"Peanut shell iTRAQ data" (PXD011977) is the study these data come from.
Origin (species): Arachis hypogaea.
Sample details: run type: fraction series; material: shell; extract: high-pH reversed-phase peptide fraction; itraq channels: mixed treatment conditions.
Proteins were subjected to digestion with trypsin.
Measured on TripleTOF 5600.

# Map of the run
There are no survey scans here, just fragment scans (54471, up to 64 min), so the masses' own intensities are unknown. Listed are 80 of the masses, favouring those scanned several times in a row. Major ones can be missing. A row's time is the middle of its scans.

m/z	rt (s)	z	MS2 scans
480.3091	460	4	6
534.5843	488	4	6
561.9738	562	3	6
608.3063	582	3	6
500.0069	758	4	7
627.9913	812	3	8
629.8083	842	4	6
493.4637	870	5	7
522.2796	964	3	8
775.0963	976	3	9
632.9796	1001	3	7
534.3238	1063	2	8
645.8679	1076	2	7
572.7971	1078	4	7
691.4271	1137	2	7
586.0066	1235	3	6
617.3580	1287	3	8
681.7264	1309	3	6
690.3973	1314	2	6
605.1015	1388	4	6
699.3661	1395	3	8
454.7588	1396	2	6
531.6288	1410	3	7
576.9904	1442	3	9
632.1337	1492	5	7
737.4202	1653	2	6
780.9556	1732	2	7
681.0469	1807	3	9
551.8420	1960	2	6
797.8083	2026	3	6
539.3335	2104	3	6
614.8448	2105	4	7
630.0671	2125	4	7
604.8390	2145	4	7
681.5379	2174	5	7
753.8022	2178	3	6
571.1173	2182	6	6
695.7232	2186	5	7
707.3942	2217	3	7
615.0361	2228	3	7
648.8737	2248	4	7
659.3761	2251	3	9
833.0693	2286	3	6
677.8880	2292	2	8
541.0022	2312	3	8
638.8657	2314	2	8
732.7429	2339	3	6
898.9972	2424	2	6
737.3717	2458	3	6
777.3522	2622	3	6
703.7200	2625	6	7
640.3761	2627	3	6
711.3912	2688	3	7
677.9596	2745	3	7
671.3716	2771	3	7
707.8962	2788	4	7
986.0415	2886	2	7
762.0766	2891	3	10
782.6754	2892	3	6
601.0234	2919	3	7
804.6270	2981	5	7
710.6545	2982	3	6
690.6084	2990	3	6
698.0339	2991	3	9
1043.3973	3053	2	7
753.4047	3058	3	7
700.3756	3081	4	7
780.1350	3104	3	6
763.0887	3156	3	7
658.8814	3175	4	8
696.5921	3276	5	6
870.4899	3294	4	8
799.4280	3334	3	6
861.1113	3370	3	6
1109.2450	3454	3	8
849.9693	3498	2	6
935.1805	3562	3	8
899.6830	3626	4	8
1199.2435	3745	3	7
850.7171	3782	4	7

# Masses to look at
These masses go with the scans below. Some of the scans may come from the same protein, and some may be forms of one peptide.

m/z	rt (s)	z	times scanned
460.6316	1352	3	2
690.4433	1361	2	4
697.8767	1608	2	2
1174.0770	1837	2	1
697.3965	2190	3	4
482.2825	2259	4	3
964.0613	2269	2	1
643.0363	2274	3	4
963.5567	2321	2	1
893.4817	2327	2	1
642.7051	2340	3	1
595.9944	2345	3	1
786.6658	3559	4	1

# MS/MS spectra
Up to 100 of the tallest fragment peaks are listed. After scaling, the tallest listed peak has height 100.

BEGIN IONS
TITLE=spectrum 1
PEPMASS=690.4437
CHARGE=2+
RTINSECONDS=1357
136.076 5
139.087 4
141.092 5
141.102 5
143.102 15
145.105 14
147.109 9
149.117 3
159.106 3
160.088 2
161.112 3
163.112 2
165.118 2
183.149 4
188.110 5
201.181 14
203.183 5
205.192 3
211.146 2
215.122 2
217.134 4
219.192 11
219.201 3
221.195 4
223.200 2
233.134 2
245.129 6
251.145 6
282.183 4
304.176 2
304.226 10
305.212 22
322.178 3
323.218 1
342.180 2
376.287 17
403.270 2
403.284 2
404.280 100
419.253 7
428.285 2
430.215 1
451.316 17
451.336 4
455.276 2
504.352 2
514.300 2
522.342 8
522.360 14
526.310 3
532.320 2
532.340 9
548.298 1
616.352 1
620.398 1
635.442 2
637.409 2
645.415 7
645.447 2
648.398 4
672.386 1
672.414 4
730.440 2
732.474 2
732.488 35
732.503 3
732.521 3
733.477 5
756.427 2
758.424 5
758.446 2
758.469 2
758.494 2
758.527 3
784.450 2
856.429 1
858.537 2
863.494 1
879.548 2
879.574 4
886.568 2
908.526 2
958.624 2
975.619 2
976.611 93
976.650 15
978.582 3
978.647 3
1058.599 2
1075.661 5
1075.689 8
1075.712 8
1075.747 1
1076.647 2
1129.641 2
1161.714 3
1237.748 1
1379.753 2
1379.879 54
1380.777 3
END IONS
Putative peptide: [iTRAQ8plex]-VPFPIAK[iTRAQ8plex] [secure, 99%]
Source protein: NAD-dependent epimerase/dehydratase domain-containing protein (Ahy_B02g058827, A0A445AFH3)
Fragment annotation: 451.316 y1; 522.360 y2; 635.442 y3; 732.488 y4; 879.548 y5; 976.611 y6; 404.280 b1; 648.398 b3; 858.537 b5; 376.287 a1; 620.398 a3; 1379.879 prec; 183.149 PI-CO internal; 211.146 PI internal; 217.134 PF-CO internal; 245.129 PF internal; 342.180 PFP internal; 305.212 tag ion

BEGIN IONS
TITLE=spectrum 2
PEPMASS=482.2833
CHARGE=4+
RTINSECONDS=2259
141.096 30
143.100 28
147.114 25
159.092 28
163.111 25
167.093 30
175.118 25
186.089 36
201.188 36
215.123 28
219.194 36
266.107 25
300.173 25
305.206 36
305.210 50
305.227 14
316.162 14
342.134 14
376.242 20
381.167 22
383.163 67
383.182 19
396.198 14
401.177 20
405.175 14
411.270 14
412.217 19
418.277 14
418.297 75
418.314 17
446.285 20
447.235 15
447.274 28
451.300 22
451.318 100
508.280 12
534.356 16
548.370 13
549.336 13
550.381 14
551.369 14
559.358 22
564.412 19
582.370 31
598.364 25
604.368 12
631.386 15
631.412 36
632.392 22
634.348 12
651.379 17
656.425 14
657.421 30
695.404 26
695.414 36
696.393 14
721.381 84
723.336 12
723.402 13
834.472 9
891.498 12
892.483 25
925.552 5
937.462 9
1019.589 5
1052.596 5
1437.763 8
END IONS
Putative peptide: [iTRAQ8plex]-LMGDLGQIVPM[Oxidation]K[iTRAQ8plex] [secure, 99%]
Source protein: NAD-dependent epimerase/dehydratase domain-containing protein (Ahy_B02g058827, A0A445AFH3)
Fragment annotation: 451.318 y1; 598.364 y2; 695.404 y3; 418.297 b1; 549.336 b2; 721.381 b4; 834.472 b5; 891.498 b6; 534.356 y2-CH4SO; 631.412 y3-CH4SO

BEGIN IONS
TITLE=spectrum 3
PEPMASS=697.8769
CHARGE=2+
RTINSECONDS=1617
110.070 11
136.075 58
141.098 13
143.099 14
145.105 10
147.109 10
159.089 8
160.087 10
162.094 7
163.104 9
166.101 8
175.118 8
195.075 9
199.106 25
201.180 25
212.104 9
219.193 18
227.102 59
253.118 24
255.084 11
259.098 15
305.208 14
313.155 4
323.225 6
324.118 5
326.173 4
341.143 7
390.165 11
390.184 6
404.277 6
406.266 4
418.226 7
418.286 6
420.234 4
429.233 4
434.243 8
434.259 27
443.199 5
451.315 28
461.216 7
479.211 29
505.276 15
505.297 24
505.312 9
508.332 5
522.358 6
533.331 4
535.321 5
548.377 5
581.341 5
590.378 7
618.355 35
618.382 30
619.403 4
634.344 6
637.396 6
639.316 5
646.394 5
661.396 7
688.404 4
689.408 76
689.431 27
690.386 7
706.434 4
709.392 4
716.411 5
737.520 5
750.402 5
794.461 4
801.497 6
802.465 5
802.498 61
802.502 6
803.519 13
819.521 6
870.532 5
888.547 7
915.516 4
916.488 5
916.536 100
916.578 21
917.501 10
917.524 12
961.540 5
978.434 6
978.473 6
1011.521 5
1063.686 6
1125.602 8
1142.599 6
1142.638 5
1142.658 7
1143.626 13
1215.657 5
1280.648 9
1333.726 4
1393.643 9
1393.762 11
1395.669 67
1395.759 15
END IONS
Putative peptide: [iTRAQ8plex]-EALALNPEYA [secure, 99%]
Source protein: mitogen-activated protein kinase (Ahy_B03g068469, A0A445A9S8)
Fragment annotation: 253.118 y2; 479.211 y4; 434.259 b1; 505.297 b2; 618.382 b3; 689.408 b4; 802.498 b5; 916.536 b6; 1142.638 b8; 1125.602 b8-NH3; 406.266 a1; 590.378 a3; 888.547 a6; 341.143 NPE internal; 390.165 PEY internal; 136.075 immonium Y

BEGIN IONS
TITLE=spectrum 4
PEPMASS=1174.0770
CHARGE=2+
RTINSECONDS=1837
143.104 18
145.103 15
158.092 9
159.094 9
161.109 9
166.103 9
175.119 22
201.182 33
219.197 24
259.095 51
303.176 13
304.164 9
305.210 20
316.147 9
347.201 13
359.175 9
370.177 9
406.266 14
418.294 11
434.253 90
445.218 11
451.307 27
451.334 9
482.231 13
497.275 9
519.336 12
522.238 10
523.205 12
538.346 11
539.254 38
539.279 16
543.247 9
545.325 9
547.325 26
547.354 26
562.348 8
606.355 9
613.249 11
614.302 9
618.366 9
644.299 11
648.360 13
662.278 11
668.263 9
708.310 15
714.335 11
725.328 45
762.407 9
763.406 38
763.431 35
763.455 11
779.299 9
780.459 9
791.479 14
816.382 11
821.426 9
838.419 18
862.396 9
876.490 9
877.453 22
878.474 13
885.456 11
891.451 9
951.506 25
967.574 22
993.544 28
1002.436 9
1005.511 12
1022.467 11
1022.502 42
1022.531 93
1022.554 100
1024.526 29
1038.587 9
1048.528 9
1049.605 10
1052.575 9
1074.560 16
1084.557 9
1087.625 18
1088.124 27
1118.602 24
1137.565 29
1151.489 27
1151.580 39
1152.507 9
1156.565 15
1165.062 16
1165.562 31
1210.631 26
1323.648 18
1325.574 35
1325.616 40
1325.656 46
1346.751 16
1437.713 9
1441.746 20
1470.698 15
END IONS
Putative peptide: [iTRAQ8plex]-EITDNFGEN[Deamidated]ALIGEGSYGR [secure, 99%]
Source protein: non-specific serine/threonine protein kinase (Ahy_B06g080774, A0A444YIX7)
Fragment annotation: 175.119 y1; 482.231 y4; 539.254 y5; 725.328 y7; 838.419 y8; 951.506 y9; 1022.531 y10; 1137.565 y11; 1470.698 y14; 434.253 b1; 763.406 b4; 877.453 b5; 1024.526 b6; 1325.616 b9; 158.092 y1-NH3; 522.238 y5-NH3; 1005.511 y10-NH3; 406.266 a1; 519.336 a2; 1165.062 prec-H2O++; 1165.562 prec-NH3++; 305.210 tag ion

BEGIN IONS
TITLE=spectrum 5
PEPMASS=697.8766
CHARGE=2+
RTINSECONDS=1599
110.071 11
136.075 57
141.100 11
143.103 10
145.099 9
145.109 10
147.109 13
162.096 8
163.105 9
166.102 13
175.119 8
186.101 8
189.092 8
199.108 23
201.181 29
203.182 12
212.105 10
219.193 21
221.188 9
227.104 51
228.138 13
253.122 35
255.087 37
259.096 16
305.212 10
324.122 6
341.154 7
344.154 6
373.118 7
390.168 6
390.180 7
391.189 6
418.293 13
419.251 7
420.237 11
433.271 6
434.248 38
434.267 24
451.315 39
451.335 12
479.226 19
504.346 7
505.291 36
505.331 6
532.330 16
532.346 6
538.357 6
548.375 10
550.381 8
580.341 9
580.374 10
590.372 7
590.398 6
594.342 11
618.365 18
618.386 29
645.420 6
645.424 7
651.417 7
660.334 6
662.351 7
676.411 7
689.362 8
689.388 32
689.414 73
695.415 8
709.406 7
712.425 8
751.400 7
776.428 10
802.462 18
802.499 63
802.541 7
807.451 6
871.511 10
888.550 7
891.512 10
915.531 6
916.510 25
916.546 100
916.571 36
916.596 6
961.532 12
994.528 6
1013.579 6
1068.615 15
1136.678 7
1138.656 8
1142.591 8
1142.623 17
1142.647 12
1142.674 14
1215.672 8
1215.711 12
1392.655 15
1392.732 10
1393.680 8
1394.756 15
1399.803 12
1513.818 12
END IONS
The same precursor as scan 3 and at about the same time. Recurring here: scan 3's b1, b2, b3, b4, b5, b6, b8 and y2.
Putative peptide: [iTRAQ8plex]-EALALNPEYA [secure, 99%]
Source protein: mitogen-activated protein kinase (Ahy_B03g068469, A0A445A9S8)
Fragment annotation: 253.122 y2; 434.248 b1; 505.291 b2; 618.386 b3; 689.414 b4; 802.499 b5; 916.546 b6; 1013.579 b7; 1142.647 b8; 590.372 a3; 888.550 a6; 689.362 prec-NH3++; 1394.756 prec; 390.168 PEY internal; 136.075 immonium Y; 305.212 tag ion

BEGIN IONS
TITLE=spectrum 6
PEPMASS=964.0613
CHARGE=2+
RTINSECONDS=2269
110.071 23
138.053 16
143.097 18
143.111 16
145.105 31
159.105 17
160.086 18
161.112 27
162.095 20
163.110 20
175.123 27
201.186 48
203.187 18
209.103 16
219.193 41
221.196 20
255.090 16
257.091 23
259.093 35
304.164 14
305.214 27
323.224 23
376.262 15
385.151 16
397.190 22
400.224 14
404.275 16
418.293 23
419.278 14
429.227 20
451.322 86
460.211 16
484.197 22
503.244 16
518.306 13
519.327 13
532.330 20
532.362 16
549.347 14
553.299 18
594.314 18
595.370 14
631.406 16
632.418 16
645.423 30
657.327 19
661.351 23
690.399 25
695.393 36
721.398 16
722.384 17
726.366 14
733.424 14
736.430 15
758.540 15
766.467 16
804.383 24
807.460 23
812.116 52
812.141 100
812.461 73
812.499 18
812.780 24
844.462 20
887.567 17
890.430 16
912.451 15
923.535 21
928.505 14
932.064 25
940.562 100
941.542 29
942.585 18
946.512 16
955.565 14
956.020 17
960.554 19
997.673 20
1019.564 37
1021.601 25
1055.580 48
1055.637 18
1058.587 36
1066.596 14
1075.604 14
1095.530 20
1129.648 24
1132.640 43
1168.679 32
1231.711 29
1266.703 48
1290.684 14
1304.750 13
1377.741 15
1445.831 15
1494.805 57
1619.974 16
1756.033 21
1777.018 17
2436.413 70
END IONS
Putative peptide: [iTRAQ8plex]-LMGDLGQIVPM[Oxidation]K[iTRAQ8plex] selected as M+1 [uncertain, 55%] / other [uncertain, 45%]
Source protein: NAD-dependent epimerase/dehydratase domain-containing protein (Ahy_B02g058827, A0A445AFH3), if the peptide is right
Fragment annotation: 451.322 y1; 695.393 y3; 518.306 y6++; 418.293 b1; 549.347 b2; 721.398 b4; 1019.564 b7; 1132.640 b8; 1231.711 b9; 1075.604 y7-NH3; 305.214 tag ion

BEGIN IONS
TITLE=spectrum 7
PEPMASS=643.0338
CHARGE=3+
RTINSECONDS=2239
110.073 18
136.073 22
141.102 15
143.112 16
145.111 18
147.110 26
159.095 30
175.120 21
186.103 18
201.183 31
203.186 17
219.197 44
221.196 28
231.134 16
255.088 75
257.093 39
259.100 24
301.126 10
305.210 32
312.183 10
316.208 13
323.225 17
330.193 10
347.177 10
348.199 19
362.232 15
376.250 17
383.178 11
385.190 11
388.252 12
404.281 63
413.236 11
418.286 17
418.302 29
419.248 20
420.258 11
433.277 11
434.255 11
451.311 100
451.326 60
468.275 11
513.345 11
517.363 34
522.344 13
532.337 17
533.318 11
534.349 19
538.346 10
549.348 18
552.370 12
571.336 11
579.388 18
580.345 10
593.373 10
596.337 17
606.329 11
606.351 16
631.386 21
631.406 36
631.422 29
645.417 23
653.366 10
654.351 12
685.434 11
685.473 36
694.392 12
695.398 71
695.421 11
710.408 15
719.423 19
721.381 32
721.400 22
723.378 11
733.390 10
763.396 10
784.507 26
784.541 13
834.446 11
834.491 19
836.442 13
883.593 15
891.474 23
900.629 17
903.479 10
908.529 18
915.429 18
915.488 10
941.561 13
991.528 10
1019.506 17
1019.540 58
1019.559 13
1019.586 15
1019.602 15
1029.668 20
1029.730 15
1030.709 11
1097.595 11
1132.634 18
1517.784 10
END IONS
Putative peptide: [iTRAQ8plex]-LMGDLGQIVPM[Oxidation]K[iTRAQ8plex] selected as M+1 [favoured, 70%] / other [outside chance, 30%]
Source protein: NAD-dependent epimerase/dehydratase domain-containing protein (Ahy_B02g058827, A0A445AFH3), if the peptide is right
Fragment annotation: 451.311 y1; 695.398 y3; 348.199 y3++; 418.302 b1; 606.351 b3; 721.381 b4; 834.446 b5; 891.474 b6; 1019.559 b7; 1132.634 b8; 534.349 y2-CH4SO; 631.406 y3-CH4SO; 305.210 tag ion

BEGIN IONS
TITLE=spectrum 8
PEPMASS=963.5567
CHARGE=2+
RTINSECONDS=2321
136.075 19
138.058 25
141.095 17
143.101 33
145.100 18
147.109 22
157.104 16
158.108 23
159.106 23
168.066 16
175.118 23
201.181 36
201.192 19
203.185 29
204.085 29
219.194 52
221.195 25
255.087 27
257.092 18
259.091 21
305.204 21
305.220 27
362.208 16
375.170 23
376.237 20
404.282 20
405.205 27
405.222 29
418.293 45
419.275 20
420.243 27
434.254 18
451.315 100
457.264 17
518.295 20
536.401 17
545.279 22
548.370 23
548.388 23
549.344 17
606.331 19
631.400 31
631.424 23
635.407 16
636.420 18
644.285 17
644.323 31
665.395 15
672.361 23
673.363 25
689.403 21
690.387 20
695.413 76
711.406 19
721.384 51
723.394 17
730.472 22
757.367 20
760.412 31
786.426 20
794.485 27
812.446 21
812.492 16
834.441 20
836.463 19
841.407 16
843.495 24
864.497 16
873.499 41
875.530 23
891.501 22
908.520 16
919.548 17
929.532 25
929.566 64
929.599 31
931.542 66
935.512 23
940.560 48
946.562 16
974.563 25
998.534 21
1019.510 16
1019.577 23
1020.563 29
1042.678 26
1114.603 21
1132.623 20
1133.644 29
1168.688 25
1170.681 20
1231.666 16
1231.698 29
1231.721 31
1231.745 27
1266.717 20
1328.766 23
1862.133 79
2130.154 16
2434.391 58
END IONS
Same neutral mass as scan 2, in a different charge state. Recurring here: scan 2's b1, b2, b4, b6, y1 and y3.
Putative peptide: [iTRAQ8plex]-LMGDLGQIVPM[Oxidation]K[iTRAQ8plex] [secure, 99%]
Source protein: NAD-dependent epimerase/dehydratase domain-containing protein (Ahy_B02g058827, A0A445AFH3)
Fragment annotation: 451.315 y1; 695.413 y3; 794.485 y4; 689.403 y10++; 418.293 b1; 549.344 b2; 721.384 b4; 891.501 b6; 1019.577 b7; 1132.623 b8; 1231.698 b9; 1328.766 b10; 873.499 b6-H2O; 1114.603 b8-H2O

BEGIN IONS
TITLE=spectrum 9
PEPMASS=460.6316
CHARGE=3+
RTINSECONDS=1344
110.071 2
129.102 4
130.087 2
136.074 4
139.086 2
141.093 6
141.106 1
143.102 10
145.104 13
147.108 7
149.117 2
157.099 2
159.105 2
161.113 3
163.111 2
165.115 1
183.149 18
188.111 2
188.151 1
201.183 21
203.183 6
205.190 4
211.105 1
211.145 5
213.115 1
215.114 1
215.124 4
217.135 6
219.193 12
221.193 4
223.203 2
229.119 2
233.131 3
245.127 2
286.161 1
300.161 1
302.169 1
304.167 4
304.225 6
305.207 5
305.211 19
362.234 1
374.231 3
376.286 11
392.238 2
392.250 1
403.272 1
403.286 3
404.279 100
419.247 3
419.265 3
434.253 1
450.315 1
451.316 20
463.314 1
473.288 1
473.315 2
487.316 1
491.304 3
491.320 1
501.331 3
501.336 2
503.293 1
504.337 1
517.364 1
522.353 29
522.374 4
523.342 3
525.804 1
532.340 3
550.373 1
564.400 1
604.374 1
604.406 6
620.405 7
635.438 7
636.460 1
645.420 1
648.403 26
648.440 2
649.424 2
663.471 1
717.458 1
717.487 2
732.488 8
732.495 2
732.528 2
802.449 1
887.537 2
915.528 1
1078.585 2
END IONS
Same neutral mass as scan 1, at another charge and at about the same time. Recurring here: scan 1's b1, b3, y1, y2, y3 and y4.
Putative peptide: [iTRAQ8plex]-VPFPIAK[iTRAQ8plex] [secure, 98%]
Source protein: NAD-dependent epimerase/dehydratase domain-containing protein (Ahy_B02g058827, A0A445AFH3)
Fragment annotation: 451.316 y1; 522.353 y2; 635.438 y3; 732.495 y4; 404.279 b1; 501.336 b2; 648.403 b3; 376.286 a1; 620.405 a3; 183.149 PI-CO internal; 211.145 PI internal; 217.135 PF-CO internal; 245.127 PF internal; 305.211 tag ion

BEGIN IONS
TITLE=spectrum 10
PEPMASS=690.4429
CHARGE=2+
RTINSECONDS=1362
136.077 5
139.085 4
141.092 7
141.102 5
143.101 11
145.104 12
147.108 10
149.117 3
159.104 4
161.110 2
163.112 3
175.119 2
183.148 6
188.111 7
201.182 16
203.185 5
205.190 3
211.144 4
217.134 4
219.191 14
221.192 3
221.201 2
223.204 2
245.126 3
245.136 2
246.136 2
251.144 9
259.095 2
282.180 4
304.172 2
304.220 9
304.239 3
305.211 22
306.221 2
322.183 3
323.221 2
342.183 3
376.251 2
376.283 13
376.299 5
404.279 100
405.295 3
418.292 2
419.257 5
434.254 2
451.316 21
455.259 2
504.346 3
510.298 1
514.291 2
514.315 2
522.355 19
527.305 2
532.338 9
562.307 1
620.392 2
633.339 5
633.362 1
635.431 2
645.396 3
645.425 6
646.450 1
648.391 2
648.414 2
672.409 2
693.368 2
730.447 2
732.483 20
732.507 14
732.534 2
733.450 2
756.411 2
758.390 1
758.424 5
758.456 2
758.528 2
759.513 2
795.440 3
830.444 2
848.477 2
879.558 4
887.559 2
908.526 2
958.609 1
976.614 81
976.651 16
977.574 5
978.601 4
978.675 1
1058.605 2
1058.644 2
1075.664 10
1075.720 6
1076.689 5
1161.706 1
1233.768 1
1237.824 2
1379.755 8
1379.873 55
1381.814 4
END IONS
The same precursor as scan 1 and at about the same time. The peaks in common include scan 1's b1, b3, y1, y2, y3, y4, y5 and y6.
Putative peptide: [iTRAQ8plex]-VPFPIAK[iTRAQ8plex] [secure, 99%]
Source protein: NAD-dependent epimerase/dehydratase domain-containing protein (Ahy_B02g058827, A0A445AFH3)
Fragment annotation: 451.316 y1; 522.355 y2; 635.431 y3; 732.483 y4; 879.558 y5; 976.614 y6; 404.279 b1; 648.391 b3; 376.283 a1; 620.392 a3; 1379.873 prec; 282.180 PIA internal; 455.259 PFPI internal; 305.211 tag ion

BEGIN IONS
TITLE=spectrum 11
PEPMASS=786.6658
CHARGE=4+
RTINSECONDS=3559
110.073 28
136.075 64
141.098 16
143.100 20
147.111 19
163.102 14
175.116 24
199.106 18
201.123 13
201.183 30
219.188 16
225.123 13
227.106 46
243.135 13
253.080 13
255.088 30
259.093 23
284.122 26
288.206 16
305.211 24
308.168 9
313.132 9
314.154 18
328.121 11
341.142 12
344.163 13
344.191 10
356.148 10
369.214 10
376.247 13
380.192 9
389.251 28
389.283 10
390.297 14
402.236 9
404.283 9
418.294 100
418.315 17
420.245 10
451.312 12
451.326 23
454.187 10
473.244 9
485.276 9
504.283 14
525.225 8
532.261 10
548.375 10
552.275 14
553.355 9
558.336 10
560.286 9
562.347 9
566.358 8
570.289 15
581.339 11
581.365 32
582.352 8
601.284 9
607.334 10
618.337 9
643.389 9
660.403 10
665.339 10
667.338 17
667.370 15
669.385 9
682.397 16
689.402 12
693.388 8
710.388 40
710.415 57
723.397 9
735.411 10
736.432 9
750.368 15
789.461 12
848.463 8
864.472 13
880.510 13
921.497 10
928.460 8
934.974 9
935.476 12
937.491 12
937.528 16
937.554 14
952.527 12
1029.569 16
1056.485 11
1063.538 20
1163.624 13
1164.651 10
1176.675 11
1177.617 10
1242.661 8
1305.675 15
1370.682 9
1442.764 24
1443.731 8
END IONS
Putative peptide: [iTRAQ8plex]-IYELGGPEIFTIHELAELM[Oxidation]YDTIR [secure, 99%]
Source protein: NAD-dependent epimerase/dehydratase domain-containing protein (Ahy_B02g058827, A0A445AFH3)
Fragment annotation: 175.116 y1; 288.206 y2; 389.251 y3; 504.283 y4; 667.338 y5; 1056.485 y8; 418.294 b1; 581.365 b2; 710.415 b3; 880.510 b5; 937.528 b6; 1163.624 b8; 952.527 b14++; 1063.538 y9-CH4SO; 1305.675 y11-CH4SO; 390.297 a1; 553.355 a2; 682.397 a3; 284.122 GPE internal; 380.192 IHE internal; 110.073 immonium H; 136.075 immonium Y; 305.211 tag ion

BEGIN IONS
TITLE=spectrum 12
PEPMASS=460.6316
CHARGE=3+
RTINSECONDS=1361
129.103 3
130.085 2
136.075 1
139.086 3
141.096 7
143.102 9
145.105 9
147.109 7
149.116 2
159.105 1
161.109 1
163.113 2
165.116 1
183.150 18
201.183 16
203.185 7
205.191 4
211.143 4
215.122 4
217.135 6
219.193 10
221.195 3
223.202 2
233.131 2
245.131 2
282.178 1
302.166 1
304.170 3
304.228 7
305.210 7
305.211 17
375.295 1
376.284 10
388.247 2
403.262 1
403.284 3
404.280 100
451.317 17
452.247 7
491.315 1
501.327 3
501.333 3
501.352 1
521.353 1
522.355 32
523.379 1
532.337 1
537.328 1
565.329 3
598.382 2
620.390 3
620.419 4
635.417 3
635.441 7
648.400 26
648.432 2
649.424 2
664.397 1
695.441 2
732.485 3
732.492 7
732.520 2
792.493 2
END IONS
Same precursor as scan 9 and at about the same time. Recurring here: scan 9's b1, b2, b3, y1, y2, y3 and y4.
Putative peptide: [iTRAQ8plex]-VPFPIAK[iTRAQ8plex] [secure, 99%]
Source protein: NAD-dependent epimerase/dehydratase domain-containing protein (Ahy_B02g058827, A0A445AFH3)
Fragment annotation: 451.317 y1; 522.355 y2; 635.441 y3; 732.492 y4; 404.280 b1; 501.333 b2; 648.400 b3; 376.284 a1; 183.150 PI-CO internal; 211.143 PI internal; 282.178 PIA internal; 305.211 tag ion

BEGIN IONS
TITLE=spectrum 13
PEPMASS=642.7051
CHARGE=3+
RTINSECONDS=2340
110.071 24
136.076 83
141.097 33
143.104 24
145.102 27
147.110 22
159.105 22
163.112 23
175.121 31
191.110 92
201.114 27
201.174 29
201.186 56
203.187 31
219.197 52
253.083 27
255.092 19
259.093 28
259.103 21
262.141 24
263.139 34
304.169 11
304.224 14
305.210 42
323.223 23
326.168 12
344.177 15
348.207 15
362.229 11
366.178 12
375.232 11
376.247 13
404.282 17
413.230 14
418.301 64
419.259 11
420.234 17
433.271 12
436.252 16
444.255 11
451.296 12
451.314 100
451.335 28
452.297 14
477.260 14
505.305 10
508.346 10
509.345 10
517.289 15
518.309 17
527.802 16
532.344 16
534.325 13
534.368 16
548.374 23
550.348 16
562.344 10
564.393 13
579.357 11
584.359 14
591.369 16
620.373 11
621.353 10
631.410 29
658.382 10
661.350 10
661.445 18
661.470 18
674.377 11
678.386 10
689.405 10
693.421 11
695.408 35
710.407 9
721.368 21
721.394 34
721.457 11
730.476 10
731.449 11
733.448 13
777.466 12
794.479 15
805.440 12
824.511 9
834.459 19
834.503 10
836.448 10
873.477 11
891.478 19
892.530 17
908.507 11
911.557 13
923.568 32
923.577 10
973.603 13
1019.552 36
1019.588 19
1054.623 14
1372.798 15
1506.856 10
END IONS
Same neutral mass as scan 8, in a different charge state and at about the same time. The peaks in common include scan 8's b1, b4, y1, y3 and y4.
Putative peptide: [iTRAQ8plex]-LMGDLGQIVPM[Oxidation]K[iTRAQ8plex] [secure, 99%]
Source protein: NAD-dependent epimerase/dehydratase domain-containing protein (Ahy_B02g058827, A0A445AFH3)
Fragment annotation: 451.314 y1; 695.408 y3; 348.207 y3++; 794.479 y4; 518.309 y6++; 418.301 b1; 721.394 b4; 834.459 b5; 891.478 b6; 1019.552 b7; 631.410 y3-CH4SO; 678.386 y3-NH3; 730.476 y4-CH4SO; 873.477 b6-H2O

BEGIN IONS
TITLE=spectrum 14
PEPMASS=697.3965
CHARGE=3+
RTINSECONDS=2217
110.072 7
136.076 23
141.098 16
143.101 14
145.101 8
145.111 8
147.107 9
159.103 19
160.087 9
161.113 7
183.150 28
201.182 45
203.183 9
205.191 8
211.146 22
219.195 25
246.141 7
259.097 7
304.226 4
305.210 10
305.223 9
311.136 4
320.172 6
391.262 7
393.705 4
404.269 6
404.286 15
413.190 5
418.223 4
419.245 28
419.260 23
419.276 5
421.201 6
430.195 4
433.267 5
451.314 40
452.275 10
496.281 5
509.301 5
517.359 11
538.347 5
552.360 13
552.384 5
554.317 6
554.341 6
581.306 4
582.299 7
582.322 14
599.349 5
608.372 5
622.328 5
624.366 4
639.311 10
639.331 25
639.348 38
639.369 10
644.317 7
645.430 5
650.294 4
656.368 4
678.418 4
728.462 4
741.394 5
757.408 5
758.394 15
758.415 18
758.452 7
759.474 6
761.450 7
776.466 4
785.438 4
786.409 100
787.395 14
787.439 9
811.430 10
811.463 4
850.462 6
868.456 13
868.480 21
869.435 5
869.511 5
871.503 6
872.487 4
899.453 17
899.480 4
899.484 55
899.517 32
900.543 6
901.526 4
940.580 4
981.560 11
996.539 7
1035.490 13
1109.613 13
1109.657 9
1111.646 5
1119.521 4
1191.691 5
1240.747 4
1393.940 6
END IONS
Putative peptide: [iTRAQ8plex]-NYGFLPLIGDGSTK[iTRAQ8plex] [secure, 99%]
Source protein: NAD-dependent epimerase/dehydratase domain-containing protein (Ahy_B02g058827, A0A445AFH3)
Fragment annotation: 451.314 y1; 552.360 y2; 811.430 y5; 868.456 y6; 981.560 y7; 1191.691 y9; 419.260 b1; 582.322 b2; 639.348 b3; 786.409 b4; 899.484 b5; 996.539 b6; 1109.613 b7; 678.418 y4-H2O; 850.462 y6-H2O; 391.262 a1; 554.317 a2; 136.076 immonium Y; 305.210 tag ion

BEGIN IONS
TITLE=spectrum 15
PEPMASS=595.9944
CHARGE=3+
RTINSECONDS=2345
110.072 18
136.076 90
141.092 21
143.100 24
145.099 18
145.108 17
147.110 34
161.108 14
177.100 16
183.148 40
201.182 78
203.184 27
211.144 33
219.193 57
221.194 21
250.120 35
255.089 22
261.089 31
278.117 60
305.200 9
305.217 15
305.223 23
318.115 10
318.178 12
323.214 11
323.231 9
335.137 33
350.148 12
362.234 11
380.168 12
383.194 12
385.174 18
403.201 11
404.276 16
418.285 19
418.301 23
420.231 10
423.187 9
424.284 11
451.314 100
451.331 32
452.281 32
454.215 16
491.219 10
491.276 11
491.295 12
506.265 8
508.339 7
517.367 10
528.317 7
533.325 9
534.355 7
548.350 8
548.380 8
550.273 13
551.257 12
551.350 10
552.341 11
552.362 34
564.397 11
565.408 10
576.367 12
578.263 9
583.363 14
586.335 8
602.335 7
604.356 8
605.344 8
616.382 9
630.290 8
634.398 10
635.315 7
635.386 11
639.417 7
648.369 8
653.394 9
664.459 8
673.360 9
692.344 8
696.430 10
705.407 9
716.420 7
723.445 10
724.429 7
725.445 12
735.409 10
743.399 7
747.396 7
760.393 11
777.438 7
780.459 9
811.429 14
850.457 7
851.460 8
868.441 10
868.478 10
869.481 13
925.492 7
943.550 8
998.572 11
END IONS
Against scan 14, this peptide measures about 304.21 Da lighter. Recurring here: that scan's y1 and y2. Shifted by that mass: that scan's b2 to 278.117, b3 to 335.137, b6 to 692.344.
Putative peptide: NYGFLPLIGDGSTK[iTRAQ8plex] [secure, 99%]
Source protein: NAD-dependent epimerase/dehydratase domain-containing protein (Ahy_B02g058827, A0A445AFH3)
Fragment annotation: 451.314 y1; 552.362 y2; 696.430 y4; 868.478 y6; 491.276 y7++; 278.117 b2; 335.137 b3; 692.344 b6; 534.355 y2-H2O; 850.457 y6-H2O; 851.460 y6-NH3; 261.089 b2-NH3; 318.115 b3-NH3; 578.263 b5-NH3; 250.120 a2; 136.076 immonium Y; 305.217 tag ion

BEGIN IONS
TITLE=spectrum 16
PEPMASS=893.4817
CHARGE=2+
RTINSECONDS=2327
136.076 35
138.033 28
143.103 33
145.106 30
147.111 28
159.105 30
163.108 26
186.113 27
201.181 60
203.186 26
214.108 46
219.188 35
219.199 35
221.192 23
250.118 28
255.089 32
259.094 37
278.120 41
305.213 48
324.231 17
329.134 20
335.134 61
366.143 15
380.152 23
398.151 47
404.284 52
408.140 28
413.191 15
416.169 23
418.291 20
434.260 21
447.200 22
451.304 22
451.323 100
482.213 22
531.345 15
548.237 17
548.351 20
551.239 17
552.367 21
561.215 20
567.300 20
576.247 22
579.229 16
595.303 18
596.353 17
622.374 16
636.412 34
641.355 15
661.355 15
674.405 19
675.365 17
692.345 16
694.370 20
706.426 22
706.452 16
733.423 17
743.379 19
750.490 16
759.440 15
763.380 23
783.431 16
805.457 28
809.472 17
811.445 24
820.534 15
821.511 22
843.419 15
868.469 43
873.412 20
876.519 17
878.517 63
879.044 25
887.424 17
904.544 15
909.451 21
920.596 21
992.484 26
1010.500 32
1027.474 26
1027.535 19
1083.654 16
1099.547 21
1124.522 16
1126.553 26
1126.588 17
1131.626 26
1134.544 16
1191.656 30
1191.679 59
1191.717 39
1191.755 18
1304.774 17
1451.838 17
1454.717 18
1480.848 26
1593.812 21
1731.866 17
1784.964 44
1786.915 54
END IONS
Same neutral mass as scan 15, in a different charge state and at about the same time. The peaks in common include scan 15's b3, b6, y1, y2 and y6.
Putative peptide: NYGFLPLIGDGSTK[iTRAQ8plex] [secure, 99%]
Source protein: NAD-dependent epimerase/dehydratase domain-containing protein (Ahy_B02g058827, A0A445AFH3)
Fragment annotation: 451.323 y1; 552.367 y2; 811.445 y5; 868.469 y6; 1191.679 y9; 596.353 y9++; 1304.774 y10; 1451.838 y11; 335.134 b3; 692.345 b6; 622.374 y3-NH3; 250.118 a2; 136.076 immonium Y; 305.213 tag ion

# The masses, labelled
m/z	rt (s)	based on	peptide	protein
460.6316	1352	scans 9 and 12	[iTRAQ8plex]-VPFPIAK[iTRAQ8plex]	NAD-dependent epimerase/dehydratase domain-containing protein (A0A445AFH3)
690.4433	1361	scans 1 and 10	[iTRAQ8plex]-VPFPIAK[iTRAQ8plex]	NAD-dependent epimerase/dehydratase domain-containing protein (A0A445AFH3)
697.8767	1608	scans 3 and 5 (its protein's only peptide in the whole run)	[iTRAQ8plex]-EALALNPEYA	mitogen-activated protein kinase (A0A445A9S8) (rests on one peptide)
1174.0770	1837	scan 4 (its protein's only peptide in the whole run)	[iTRAQ8plex]-EITDNFGEN[Deamidated]ALIGEGSYGR	non-specific serine/threonine protein kinase (A0A444YIX7) (rests on one peptide)
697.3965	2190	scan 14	[iTRAQ8plex]-NYGFLPLIGDGSTK[iTRAQ8plex]	NAD-dependent epimerase/dehydratase domain-containing protein (A0A445AFH3)
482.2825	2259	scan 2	[iTRAQ8plex]-LMGDLGQIVPM[Oxidation]K[iTRAQ8plex]	NAD-dependent epimerase/dehydratase domain-containing protein (A0A445AFH3)
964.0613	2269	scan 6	[iTRAQ8plex]-LMGDLGQIVPM[Oxidation]K[iTRAQ8plex] selected as M+1 (uncertain)	NAD-dependent epimerase/dehydratase domain-containing protein (A0A445AFH3), if the peptide is right
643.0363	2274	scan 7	[iTRAQ8plex]-LMGDLGQIVPM[Oxidation]K[iTRAQ8plex] selected as M+1 (uncertain)	NAD-dependent epimerase/dehydratase domain-containing protein (A0A445AFH3), if the peptide is right
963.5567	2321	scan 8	[iTRAQ8plex]-LMGDLGQIVPM[Oxidation]K[iTRAQ8plex]	NAD-dependent epimerase/dehydratase domain-containing protein (A0A445AFH3)
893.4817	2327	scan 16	NYGFLPLIGDGSTK[iTRAQ8plex]	NAD-dependent epimerase/dehydratase domain-containing protein (A0A445AFH3)
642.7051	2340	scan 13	[iTRAQ8plex]-LMGDLGQIVPM[Oxidation]K[iTRAQ8plex]	NAD-dependent epimerase/dehydratase domain-containing protein (A0A445AFH3)
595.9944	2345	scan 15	NYGFLPLIGDGSTK[iTRAQ8plex]	NAD-dependent epimerase/dehydratase domain-containing protein (A0A445AFH3)
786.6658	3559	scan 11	[iTRAQ8plex]-IYELGGPEIFTIHELAELM[Oxidation]YDTIR	NAD-dependent epimerase/dehydratase domain-containing protein (A0A445AFH3)

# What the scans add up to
- Scans 1, 2, 8, 9, 10, 11, 12, 13, 14, 15 and 16: 4 peptides of NAD-dependent epimerase/dehydratase domain-containing protein (Ahy_B02g058827, A0A445AFH3). These scans cover residues 106-117, 234-247, 274-297 and 305-311 of its 397 residues. Scans 6 and 7 may belong here too.